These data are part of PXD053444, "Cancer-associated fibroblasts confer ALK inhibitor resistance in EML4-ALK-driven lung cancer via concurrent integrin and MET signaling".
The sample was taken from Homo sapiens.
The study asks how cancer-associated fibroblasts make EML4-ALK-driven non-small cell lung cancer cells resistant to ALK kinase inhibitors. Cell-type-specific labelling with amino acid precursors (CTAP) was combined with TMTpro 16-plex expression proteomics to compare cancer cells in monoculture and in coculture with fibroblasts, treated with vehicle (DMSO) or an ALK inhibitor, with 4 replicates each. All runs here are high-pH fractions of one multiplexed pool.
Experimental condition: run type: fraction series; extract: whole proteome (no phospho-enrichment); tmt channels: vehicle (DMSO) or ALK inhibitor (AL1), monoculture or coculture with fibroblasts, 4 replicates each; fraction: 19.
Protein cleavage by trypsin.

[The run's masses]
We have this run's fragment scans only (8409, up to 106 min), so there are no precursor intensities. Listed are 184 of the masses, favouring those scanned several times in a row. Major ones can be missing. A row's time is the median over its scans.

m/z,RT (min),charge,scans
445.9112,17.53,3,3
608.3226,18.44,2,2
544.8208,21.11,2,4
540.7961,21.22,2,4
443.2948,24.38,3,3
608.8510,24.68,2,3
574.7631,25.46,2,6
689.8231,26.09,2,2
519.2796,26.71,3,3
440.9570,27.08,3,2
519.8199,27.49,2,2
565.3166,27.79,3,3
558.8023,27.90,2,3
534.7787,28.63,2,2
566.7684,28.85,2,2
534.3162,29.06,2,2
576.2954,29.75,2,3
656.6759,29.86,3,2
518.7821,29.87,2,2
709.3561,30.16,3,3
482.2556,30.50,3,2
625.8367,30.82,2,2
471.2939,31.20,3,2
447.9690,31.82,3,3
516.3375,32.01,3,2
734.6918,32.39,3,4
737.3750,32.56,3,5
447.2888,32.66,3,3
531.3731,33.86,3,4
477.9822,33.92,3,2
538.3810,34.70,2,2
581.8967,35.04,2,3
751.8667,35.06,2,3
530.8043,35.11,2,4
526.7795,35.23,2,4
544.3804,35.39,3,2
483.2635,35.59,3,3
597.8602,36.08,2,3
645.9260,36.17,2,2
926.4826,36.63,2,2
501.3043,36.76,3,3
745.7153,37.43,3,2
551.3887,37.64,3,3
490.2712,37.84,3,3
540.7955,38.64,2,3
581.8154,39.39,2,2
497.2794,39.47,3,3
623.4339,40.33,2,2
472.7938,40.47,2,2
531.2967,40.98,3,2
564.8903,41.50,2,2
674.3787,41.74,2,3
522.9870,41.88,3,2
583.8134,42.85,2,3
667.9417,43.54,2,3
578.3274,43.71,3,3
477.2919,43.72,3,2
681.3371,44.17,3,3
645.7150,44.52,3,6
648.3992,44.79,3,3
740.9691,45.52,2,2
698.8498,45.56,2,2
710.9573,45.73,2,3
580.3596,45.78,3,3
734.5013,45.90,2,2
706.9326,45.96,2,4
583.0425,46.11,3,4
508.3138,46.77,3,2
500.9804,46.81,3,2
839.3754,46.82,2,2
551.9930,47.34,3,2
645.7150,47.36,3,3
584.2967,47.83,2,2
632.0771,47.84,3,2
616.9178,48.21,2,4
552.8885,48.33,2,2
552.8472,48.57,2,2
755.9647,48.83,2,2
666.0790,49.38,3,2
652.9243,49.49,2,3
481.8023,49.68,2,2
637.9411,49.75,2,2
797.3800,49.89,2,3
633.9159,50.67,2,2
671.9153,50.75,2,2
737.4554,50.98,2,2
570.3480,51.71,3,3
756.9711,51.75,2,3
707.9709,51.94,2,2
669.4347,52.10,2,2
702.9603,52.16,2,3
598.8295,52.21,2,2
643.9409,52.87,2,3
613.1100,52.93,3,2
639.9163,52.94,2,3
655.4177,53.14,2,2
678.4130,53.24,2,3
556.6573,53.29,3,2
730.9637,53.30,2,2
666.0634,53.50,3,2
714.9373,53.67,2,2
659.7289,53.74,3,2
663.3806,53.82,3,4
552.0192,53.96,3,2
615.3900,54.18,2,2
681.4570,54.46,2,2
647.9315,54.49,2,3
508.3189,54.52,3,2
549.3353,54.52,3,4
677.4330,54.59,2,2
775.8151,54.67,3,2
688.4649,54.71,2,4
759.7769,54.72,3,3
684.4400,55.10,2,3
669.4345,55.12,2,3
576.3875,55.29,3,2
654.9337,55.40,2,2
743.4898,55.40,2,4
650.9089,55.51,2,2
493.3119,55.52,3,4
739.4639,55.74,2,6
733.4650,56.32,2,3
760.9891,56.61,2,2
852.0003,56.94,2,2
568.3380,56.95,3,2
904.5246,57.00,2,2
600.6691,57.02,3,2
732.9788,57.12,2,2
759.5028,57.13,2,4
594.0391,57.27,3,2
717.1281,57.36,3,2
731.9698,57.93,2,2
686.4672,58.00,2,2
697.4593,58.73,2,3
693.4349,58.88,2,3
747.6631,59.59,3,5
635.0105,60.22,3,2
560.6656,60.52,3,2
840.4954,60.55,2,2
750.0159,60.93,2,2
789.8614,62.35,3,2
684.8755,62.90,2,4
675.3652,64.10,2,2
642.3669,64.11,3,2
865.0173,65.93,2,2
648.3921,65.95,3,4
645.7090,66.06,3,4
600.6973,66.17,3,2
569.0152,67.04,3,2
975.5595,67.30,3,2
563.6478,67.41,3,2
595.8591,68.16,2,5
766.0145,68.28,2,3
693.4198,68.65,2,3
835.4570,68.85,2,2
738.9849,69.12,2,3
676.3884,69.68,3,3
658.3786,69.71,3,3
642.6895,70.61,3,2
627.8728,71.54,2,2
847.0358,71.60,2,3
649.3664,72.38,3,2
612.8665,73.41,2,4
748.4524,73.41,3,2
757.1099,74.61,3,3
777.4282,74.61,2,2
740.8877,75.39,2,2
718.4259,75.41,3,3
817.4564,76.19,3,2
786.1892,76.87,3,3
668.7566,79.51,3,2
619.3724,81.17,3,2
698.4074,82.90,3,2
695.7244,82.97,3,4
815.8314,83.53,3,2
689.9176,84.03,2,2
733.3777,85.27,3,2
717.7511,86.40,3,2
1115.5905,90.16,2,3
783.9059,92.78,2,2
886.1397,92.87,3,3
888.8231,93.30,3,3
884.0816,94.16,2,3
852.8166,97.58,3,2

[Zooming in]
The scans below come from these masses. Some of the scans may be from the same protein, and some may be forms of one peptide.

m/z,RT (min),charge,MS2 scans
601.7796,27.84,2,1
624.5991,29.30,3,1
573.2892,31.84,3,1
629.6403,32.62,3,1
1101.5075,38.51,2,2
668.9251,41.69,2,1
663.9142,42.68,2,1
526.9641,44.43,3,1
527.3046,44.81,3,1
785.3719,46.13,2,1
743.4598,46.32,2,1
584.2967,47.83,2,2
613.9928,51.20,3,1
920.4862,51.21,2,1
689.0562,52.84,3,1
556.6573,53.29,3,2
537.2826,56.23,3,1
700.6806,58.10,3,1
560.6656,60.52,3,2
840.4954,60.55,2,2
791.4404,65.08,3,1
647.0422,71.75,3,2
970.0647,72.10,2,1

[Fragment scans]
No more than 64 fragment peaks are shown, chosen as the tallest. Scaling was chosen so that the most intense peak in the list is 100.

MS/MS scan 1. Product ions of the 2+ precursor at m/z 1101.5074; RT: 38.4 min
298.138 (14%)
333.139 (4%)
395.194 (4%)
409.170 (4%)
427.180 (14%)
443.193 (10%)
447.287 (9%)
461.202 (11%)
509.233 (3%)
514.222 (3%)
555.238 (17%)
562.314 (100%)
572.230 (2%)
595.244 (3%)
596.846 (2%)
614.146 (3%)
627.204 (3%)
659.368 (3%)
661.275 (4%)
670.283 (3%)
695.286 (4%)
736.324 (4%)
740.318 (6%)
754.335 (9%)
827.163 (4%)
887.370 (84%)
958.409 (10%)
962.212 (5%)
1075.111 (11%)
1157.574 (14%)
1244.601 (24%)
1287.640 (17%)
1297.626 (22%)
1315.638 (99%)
Proposed sequence: [TMTpro]-AADPPAENSSAPEAEQGGAE 0.90
From: Y-box-binding protein 1 (YBX1, P67809)
Peak assignments:
298.138 → internal PAE
333.139 → y4
395.194 → internal PPAE
427.180 → internal PEAE
447.287 → b2
461.202 → y5
509.233 → internal PPAEN
555.238 → internal PEAEQ
562.314 → b3
572.230 → y6-18
659.368 → b4
661.275 → y7
887.370 → y9
958.409 → y10
1157.574 → b9
1244.601 → b10
1287.640 → a11
1297.626 → b11-18
1315.638 → b11

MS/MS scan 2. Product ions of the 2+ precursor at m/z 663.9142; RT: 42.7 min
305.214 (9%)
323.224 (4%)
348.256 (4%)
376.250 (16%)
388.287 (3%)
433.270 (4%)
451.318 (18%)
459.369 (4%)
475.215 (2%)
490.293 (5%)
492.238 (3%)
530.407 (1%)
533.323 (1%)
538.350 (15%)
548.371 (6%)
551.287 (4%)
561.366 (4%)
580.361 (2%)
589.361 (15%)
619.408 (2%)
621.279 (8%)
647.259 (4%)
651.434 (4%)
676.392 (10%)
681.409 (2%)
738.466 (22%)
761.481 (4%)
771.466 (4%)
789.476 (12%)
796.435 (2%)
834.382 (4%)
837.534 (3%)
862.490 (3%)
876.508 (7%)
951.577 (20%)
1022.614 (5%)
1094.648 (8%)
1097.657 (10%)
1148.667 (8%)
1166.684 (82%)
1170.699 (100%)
Proposed sequence: [TMTpro]-AGGVSLSK[TMTpro] 0.99
From: Protein-tyrosine sulfotransferase 1 (TPST1, O60507)
Peak assignments:
305.214 → whole tag
348.256 → a1
376.250 → b1
433.270 → b2
451.318 → y1
490.293 → b3
538.350 → y2
561.366 → a4
589.361 → b4
651.434 → y3
676.392 → b5
738.466 → y4
761.481 → a6
771.466 → b6-18
789.476 → b6
837.534 → y5
876.508 → b7
951.577 → y7

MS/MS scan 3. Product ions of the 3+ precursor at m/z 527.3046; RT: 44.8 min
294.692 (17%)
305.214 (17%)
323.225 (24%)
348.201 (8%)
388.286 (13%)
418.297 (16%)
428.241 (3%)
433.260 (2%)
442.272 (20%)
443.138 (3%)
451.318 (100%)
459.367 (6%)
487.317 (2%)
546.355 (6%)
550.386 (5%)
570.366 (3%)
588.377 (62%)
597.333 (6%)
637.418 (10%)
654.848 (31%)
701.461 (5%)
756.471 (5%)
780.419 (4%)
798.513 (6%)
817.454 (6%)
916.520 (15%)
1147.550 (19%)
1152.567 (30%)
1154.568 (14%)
Proposed sequence: [TMTpro]-IQM[Oxidation]SYSVK[TMTpro] 0.99
From: Transmembrane 9 superfamily member 3 (TM9SF3, Q9HD45)
Peak assignments:
305.214 → whole tag
418.297 → b1
451.318 → y1
546.355 → b2
550.386 → y2
637.418 → y3
780.419 → b4

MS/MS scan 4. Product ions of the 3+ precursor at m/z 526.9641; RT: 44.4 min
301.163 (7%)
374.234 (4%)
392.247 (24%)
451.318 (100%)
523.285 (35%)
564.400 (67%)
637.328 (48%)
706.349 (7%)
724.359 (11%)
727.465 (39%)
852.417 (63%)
Proposed sequence: [TMTpro]-SMNSQYLK[TMTpro] 0.99
From: Lysosomal protective protein (CTSA, P10619)
Peak assignments:
392.247 → b1
451.318 → y1
523.285 → b2
564.400 → y2
637.328 → b3
706.349 → b4-18
724.359 → b4
727.465 → y3
852.417 → b5

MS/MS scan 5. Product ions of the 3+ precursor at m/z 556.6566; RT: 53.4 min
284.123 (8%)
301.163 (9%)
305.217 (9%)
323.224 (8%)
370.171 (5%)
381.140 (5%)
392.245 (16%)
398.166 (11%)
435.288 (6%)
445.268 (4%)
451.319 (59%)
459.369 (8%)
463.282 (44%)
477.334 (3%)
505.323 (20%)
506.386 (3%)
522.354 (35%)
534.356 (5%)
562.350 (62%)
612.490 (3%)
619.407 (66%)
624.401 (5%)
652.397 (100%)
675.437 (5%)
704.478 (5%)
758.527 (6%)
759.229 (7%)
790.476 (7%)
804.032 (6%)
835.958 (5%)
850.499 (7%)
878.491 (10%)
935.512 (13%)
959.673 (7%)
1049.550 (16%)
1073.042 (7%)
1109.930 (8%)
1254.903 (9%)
Proposed sequence: [TMTpro]-SLFPEGNPAK[TMTpro] 0.99
From: Unconventional myosin-Ib (MYO1B, O43795)
Peak assignments:
284.123 → internal PEG
392.245 → b1
398.166 → internal PEGN
451.319 → y1
477.334 → a2
505.323 → b2
522.354 → y2
619.407 → y3
624.401 → a3
652.397 → b3
790.476 → y5
850.499 → a5
878.491 → b5
935.512 → b6
1049.550 → b7

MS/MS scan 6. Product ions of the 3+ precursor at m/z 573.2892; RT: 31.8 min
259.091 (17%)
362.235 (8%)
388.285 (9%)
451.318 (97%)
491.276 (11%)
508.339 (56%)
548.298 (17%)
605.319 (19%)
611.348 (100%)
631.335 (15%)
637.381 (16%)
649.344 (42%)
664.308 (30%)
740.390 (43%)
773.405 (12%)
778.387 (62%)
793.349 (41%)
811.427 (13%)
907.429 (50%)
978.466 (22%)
Proposed sequence: [TMTpro]-GEGTEEAEC[Carbamidomethyl]K[TMTpro] 0.99
From: A-kinase anchor protein 12 (AKAP12, Q02952)
Peak assignments:
259.091 → internal EE
362.235 → b1
451.318 → y1
491.276 → b2
548.298 → b3
611.348 → y2
631.335 → b4-18
649.344 → b4
740.390 → y3
778.387 → b5
811.427 → y4
907.429 → b6
978.466 → b7

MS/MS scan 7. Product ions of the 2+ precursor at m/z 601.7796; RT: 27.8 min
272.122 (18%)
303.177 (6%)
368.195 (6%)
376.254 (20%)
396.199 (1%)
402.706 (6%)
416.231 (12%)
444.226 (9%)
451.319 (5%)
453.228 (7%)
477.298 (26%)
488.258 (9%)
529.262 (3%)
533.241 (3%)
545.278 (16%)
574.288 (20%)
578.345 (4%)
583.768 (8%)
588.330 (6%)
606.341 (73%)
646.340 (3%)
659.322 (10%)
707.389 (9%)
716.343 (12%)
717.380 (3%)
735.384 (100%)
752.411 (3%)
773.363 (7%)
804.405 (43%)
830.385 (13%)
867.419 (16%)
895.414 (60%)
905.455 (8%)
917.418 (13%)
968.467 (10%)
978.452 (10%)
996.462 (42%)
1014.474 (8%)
Proposed sequence: [TMTpro]-ATEEC[Carbamidomethyl]TST 0.99
From: Large ribosomal subunit protein mL39 (MRPL39, Q9NYK5)
Peak assignments:
376.254 → b1
477.298 → b2
578.345 → a3
588.330 → b3-18
606.341 → b3
707.389 → a4
717.380 → b4-18
735.384 → b4
867.419 → a5
895.414 → b5
968.467 → a6
978.452 → b6-18
996.462 → b6

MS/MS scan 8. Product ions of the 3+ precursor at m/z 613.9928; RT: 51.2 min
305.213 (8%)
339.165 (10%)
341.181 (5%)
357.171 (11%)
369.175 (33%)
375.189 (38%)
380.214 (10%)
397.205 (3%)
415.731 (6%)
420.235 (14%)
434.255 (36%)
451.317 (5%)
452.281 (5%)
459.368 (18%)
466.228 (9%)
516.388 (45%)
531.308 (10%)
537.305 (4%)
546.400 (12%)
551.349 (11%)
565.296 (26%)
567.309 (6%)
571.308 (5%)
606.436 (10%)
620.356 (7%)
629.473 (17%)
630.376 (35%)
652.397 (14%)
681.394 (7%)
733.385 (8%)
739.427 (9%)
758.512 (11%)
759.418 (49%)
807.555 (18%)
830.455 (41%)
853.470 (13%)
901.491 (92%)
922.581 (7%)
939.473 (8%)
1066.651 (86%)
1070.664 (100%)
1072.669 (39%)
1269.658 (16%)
Proposed sequence: [TMTpro]-EPVEAAPAAEPVPAST 0.99
From: ATP-dependent Clp protease proteolytic subunit, mitochondrial (CLPP, Q16740)
Peak assignments:
305.213 → whole tag
357.171 → y4-18
369.175 → internal EAAP
375.189 → y4
397.205 → internal PVEA
434.255 → b1
466.228 → internal PAAEP
531.308 → b2
565.296 → internal PVEAAP
571.308 → y6
630.376 → b3
759.418 → b4
830.455 → b5
901.491 → b6
939.473 → y10
1269.658 → b10

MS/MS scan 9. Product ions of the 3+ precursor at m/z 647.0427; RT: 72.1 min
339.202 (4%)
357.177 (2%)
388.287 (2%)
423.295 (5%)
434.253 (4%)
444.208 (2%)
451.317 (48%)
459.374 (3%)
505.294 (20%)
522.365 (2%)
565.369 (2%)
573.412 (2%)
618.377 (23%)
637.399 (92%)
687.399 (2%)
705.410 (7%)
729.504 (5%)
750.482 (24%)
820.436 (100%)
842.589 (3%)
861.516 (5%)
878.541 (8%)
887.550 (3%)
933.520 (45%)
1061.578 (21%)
Proposed sequence: [TMTpro]-EAISDLQQLWK[TMTpro] 0.99
From: Signal recognition particle subunit SRP72 (SRP72, O76094)
Peak assignments:
357.177 → internal DLQ
434.253 → b1
444.208 → internal SDLQ
451.317 → y1
505.294 → b2
618.377 → b3
637.399 → y2
687.399 → b4-18
705.410 → b4
750.482 → y3
820.436 → b5
861.516 → y4-17
878.541 → y4
933.520 → b6
1061.578 → b7

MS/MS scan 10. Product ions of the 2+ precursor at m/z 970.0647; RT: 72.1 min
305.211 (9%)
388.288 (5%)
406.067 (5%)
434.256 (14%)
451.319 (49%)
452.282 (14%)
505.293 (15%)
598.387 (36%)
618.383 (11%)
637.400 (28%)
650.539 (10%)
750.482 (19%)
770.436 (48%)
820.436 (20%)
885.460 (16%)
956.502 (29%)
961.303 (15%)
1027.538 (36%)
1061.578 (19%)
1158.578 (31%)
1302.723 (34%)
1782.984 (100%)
Same neutral mass as scan 9, at another charge and at about the same time. Shared peaks include that scan's b1, b2, b3, b5, b7, y1, y2 and y3.
Proposed sequence: [TMTpro]-EAISDLQQLWK[TMTpro] 0.90
From: Signal recognition particle subunit SRP72 (SRP72, O76094)
Peak assignments:
434.256 → b1
451.319 → y1
505.293 → b2
618.383 → b3
637.400 → y2
750.482 → y3
820.436 → b5
1061.578 → b7
1302.723 → b9

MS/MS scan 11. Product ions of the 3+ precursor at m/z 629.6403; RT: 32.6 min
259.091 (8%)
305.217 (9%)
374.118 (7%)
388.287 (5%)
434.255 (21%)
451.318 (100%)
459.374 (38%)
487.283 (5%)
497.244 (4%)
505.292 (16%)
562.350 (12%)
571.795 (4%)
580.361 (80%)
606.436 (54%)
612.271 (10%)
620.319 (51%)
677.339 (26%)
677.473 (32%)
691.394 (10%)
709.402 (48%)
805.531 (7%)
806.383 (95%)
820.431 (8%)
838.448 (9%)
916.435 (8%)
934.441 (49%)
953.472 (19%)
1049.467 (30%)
Proposed sequence: [TMTpro]-EADGEQDEEEK[TMTpro] 0.99
From: Cell division cycle and apoptosis regulator protein 1 (CCAR1, Q8IX12)
Peak assignments:
259.091 → internal EE
374.118 → internal DEE
434.255 → b1
451.318 → y1
487.283 → b2-18
505.292 → b2
562.350 → y2-18
580.361 → y2
620.319 → b3
677.339 → b4
691.394 → y3-18
709.402 → y3
806.383 → b5
820.431 → y4-18
838.448 → y4
916.435 → b6-18
934.441 → b6
953.472 → y5
1049.467 → b7

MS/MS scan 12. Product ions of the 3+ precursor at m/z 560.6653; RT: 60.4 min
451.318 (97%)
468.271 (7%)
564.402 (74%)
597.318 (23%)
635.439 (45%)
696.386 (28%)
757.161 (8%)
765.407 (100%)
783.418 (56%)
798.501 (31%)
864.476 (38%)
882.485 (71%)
Proposed sequence: [TMTpro]-YEVSVYALK[TMTpro] 0.99
From: Fibronectin (FN1, P02751)
Peak assignments:
451.318 → y1
468.271 → b1
564.402 → y2
597.318 → b2
635.439 → y3
696.386 → b3
765.407 → b4-18
783.418 → b4
798.501 → y4
864.476 → b5-18
882.485 → b5

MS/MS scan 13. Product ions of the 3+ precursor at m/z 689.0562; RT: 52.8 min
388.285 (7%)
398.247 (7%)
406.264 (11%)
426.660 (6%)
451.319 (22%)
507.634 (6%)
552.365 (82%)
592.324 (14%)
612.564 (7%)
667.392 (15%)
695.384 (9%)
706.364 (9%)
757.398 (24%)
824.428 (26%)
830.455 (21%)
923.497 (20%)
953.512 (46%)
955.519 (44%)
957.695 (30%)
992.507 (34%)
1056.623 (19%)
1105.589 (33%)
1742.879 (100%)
Proposed sequence: [TMTpro]-TGENFRLIYDTK[TMTpro] 0.99
From: Small ribosomal subunit protein eS4, X isoform (RPS4X, P62701)
Peak assignments:
406.264 → b1
451.319 → y1
552.365 → y2
592.324 → b3
667.392 → y3
706.364 → b4
757.398 → b10^2+
830.455 → y4
992.507 → b6-17
1056.623 → y6
1105.589 → b7-17

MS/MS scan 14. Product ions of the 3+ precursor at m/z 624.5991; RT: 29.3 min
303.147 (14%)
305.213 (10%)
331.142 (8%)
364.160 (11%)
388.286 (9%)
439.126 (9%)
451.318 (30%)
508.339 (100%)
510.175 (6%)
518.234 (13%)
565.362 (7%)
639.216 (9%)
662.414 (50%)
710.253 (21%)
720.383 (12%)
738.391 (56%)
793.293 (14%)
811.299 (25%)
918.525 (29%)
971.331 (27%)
Proposed sequence: C[Carbamidomethyl]DPHEATC[Carbamidomethyl]YDDGK[TMTpro] 0.99
From: Fibronectin (FN1, P02751)
Peak assignments:
305.213 → whole tag
364.160 → internal PHE
439.126 → internal C[Carbamidomethyl]YD
451.318 → y1
508.339 → y2
510.175 → b4
639.216 → b5
710.253 → b6
720.383 → y4-18
738.391 → y4
793.293 → b7-18
811.299 → b7
971.331 → b8

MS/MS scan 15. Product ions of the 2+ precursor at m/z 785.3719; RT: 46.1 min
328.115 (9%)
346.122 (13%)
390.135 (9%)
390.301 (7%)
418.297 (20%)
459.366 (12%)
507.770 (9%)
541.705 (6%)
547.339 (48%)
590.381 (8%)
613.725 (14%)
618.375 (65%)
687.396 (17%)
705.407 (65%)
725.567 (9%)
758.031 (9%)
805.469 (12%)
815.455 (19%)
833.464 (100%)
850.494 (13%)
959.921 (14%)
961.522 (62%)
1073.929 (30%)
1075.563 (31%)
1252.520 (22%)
Proposed sequence: [TMTpro]-LEASQQNSEEM 0.99
From: B-cell CLL/lymphoma 7 protein family member A (BCL7A, Q4VC05)
Peak assignments:
328.115 → internal SEE-18
346.122 → internal SEE
390.135 → y3-18
390.301 → a1
418.297 → b1
547.339 → b2
590.381 → a3
618.375 → b3
687.396 → b4-18
705.407 → b4
805.469 → a5
815.455 → b5-18
833.464 → b5
961.522 → b6
1075.563 → b7

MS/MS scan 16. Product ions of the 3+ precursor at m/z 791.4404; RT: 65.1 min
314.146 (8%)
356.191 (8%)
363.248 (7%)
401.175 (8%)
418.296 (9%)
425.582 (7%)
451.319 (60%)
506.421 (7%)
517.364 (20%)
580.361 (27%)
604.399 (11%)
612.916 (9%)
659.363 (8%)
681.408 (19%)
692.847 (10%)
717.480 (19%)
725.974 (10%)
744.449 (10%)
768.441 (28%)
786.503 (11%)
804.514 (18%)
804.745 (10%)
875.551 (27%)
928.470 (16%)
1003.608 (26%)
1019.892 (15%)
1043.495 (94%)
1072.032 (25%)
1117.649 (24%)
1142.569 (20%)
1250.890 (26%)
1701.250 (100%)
Proposed sequence: [TMTpro]-LVSLSAQNLVDC[Carbamidomethyl]STEK[TMTpro] 0.99
From: Cathepsin S (CTSS, P25774)
Peak assignments:
314.146 → internal AQN
356.191 → internal QNL
401.175 → internal SAQN
418.296 → b1
451.319 → y1
517.364 → b2
580.361 → y2
604.399 → b3
681.408 → y3
717.480 → b4
768.441 → y4
786.503 → b5-18
804.514 → b5
875.551 → b6
928.470 → y5
1003.608 → b7
1043.495 → y6
1117.649 → b8
1142.569 → y7

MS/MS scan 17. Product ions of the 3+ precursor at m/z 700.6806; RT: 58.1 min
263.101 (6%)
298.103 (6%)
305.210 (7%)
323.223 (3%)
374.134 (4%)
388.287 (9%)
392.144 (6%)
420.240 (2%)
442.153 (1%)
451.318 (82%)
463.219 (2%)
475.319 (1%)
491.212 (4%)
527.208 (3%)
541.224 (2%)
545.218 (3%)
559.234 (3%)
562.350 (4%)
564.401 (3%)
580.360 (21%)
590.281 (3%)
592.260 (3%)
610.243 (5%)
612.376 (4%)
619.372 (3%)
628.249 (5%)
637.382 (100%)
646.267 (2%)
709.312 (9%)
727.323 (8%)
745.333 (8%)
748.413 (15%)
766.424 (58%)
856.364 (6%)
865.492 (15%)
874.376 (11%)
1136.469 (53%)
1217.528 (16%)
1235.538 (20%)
Proposed sequence: SVGDGETVEFDVVEGEK[TMTpro] 0.99
From: Y-box-binding protein 1 (YBX1, P67809) (or a close relative)
Peak assignments:
263.101 → internal FD
374.134 → internal EFD-18
392.144 → internal EFD
451.318 → y1
491.212 → internal VEFD
527.208 → b6-18
545.218 → b6
562.350 → y2-18
580.360 → y2
619.372 → y3-18
628.249 → b7-18
637.382 → y3
646.267 → b7
727.323 → b8-18
745.333 → b8
748.413 → y4-18
766.424 → y4
856.364 → b9-18
865.492 → y5
874.376 → b9
1136.469 → b11
1217.528 → b12-18
1235.538 → b12

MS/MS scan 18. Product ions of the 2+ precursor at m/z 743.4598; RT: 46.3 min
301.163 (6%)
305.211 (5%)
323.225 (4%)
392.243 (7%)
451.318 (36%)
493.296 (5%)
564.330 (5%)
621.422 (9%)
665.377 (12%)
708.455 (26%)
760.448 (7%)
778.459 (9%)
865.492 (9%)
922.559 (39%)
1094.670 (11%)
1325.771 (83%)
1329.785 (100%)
Proposed sequence: [TMTpro]-STATISGLK[TMTpro] 0.99
From: Fibronectin (FN1, P02751)
Peak assignments:
305.211 → whole tag
392.243 → b1
451.318 → y1
493.296 → b2
564.330 → b3
621.422 → y3
665.377 → b4
708.455 → y4
760.448 → b5-18
778.459 → b5
865.492 → b6
1094.670 → y8

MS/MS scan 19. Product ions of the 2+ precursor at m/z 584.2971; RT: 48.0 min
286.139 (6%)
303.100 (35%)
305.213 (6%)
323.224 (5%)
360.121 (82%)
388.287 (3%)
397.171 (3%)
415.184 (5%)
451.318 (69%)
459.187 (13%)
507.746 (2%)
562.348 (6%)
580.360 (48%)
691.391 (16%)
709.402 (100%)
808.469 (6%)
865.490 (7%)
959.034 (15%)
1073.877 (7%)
Proposed sequence: [Acetyl]-MEGVEEK[TMTpro] 0.99
From: Large ribosomal subunit protein uL30 (RPL7, P18124)
Peak assignments:
286.139 → internal EGV
303.100 → b2
305.213 → whole tag
360.121 → b3
451.318 → y1
459.187 → b4
562.348 → y2-18
580.360 → y2
691.391 → y3-18
709.402 → y3
808.469 → y4
865.490 → y5

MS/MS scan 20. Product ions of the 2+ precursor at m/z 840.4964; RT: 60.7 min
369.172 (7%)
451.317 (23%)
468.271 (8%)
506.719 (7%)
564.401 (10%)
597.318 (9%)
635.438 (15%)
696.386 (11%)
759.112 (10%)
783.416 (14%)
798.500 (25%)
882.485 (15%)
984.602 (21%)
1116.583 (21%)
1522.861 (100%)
The same neutral mass as scan 12, at another charge and at about the same time. The peaks in common include scan 12's b2, b3, b4, b5, y1, y2, y3 and y4.
Proposed sequence: [TMTpro]-YEVSVYALK[TMTpro] 0.99
From: Fibronectin (FN1, P02751)
Peak assignments:
451.317 → y1
468.271 → b1
564.401 → y2
597.318 → b2
635.438 → y3
696.386 → b3
783.416 → b4
798.500 → y4
882.485 → b5
984.602 → y6
1116.583 → b7

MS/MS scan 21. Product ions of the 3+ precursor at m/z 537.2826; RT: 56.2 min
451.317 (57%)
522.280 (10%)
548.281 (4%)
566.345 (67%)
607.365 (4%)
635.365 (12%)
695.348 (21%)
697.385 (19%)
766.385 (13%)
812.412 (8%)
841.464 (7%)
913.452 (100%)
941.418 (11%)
Proposed sequence: FAFRIYDMDK[TMTpro] 0.99
From: Calcineurin subunit B type 1 (PPP3R1, P63098)
Peak assignments:
451.317 → y1
522.280 → b4
548.281 → internal RIYD
566.345 → y2
607.365 → a5
635.365 → b5
697.385 → y3
812.412 → y4
913.452 → b7

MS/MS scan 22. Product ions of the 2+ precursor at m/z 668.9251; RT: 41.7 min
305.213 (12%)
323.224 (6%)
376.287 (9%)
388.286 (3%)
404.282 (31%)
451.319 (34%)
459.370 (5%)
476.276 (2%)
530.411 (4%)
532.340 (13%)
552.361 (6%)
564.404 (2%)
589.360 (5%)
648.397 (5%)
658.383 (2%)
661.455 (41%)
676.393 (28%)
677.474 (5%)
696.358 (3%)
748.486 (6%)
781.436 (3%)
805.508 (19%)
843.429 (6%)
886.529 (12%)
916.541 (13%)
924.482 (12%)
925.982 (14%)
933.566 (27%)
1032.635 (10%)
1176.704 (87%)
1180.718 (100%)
Proposed sequence: [TMTpro]-VQGSPLK[TMTpro] 0.99
From: A-kinase anchor protein 12 (AKAP12, Q02952)
Peak assignments:
305.213 → whole tag
376.287 → a1
404.282 → b1
451.319 → y1
532.340 → b2
564.404 → y2
589.360 → b3
648.397 → a4
658.383 → b4-18
661.455 → y3
676.393 → b4
748.486 → y4
805.508 → y5
886.529 → b6
916.541 → y6-17
933.566 → y6

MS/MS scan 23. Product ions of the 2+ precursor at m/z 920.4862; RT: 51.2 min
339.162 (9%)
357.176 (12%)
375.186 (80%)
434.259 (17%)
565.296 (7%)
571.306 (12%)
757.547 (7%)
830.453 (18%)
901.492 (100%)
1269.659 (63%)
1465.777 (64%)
The same neutral mass as scan 8, at another charge and at about the same time. Shared peaks include that scan's b1, b5, b6, b10, y4 and y6.
Proposed sequence: [TMTpro]-EPVEAAPAAEPVPAST 0.90
From: ATP-dependent Clp protease proteolytic subunit, mitochondrial (CLPP, Q16740)
Peak assignments:
357.176 → y4-18
375.186 → y4
434.259 → b1
565.296 → internal PVEAAP
571.306 → y6
830.453 → b5
901.492 → b6
1269.659 → b10
1465.777 → b12

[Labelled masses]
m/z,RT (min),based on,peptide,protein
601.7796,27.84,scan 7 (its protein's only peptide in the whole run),[TMTpro]-ATEEC[Carbamidomethyl]TST,MRPL39 (rests on one peptide)
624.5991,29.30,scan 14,C[Carbamidomethyl]DPHEATC[Carbamidomethyl]YDDGK[TMTpro],FN1
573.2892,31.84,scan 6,[TMTpro]-GEGTEEAEC[Carbamidomethyl]K[TMTpro],AKAP12
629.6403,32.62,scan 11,[TMTpro]-EADGEQDEEEK[TMTpro],CCAR1
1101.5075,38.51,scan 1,[TMTpro]-AADPPAENSSAPEAEQGGAE,YBX1
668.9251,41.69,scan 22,[TMTpro]-VQGSPLK[TMTpro],AKAP12
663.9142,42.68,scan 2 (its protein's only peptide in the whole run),[TMTpro]-AGGVSLSK[TMTpro],TPST1 (rests on one peptide)
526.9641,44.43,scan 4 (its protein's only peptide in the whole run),[TMTpro]-SMNSQYLK[TMTpro],CTSA (rests on one peptide)
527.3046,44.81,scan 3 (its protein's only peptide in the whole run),[TMTpro]-IQM[Oxidation]SYSVK[TMTpro],TM9SF3 (rests on one peptide)
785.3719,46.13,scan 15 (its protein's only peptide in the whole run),[TMTpro]-LEASQQNSEEM,BCL7A (rests on one peptide)
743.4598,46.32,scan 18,[TMTpro]-STATISGLK[TMTpro],FN1
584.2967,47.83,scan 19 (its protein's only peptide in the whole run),[Acetyl]-MEGVEEK[TMTpro],RPL7 (rests on one peptide)
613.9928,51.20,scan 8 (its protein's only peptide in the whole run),[TMTpro]-EPVEAAPAAEPVPAST,CLPP (rests on one peptide)
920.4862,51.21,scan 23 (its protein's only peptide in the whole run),[TMTpro]-EPVEAAPAAEPVPAST,CLPP (rests on one peptide)
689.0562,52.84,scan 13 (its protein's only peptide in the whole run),[TMTpro]-TGENFRLIYDTK[TMTpro],RPS4X (rests on one peptide)
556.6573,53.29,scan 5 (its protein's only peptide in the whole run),[TMTpro]-SLFPEGNPAK[TMTpro],MYO1B (rests on one peptide)
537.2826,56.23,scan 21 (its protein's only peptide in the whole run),FAFRIYDMDK[TMTpro],PPP3R1 (rests on one peptide)
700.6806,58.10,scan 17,SVGDGETVEFDVVEGEK[TMTpro],YBX1 (or a close relative)
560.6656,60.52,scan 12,[TMTpro]-YEVSVYALK[TMTpro],FN1
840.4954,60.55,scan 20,[TMTpro]-YEVSVYALK[TMTpro],FN1
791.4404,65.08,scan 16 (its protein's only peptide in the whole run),[TMTpro]-LVSLSAQNLVDC[Carbamidomethyl]STEK[TMTpro],CTSS (rests on one peptide)
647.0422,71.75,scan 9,[TMTpro]-EAISDLQQLWK[TMTpro],SRP72
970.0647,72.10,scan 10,[TMTpro]-EAISDLQQLWK[TMTpro],SRP72

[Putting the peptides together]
- Scans 1 and 17: 2 peptides of Y-box-binding protein 1 (YBX1, P67809). These scans cover residues 102-118 and 305-324 of its 324 residues. 1 of the peptides could also come from a close relative.
- Scans 6 and 22: 2 peptides of A-kinase anchor protein 12 (AKAP12, Q02952). These scans cover residues 511-517 and 1306-1315 of its 1782 residues.
- Scans 12, 14, 18 and 20: 3 peptides of Fibronectin (FN1, P02751). These scans cover residues 1592-1600, 1879-1887 and 2379-2391 of its 2477 residues.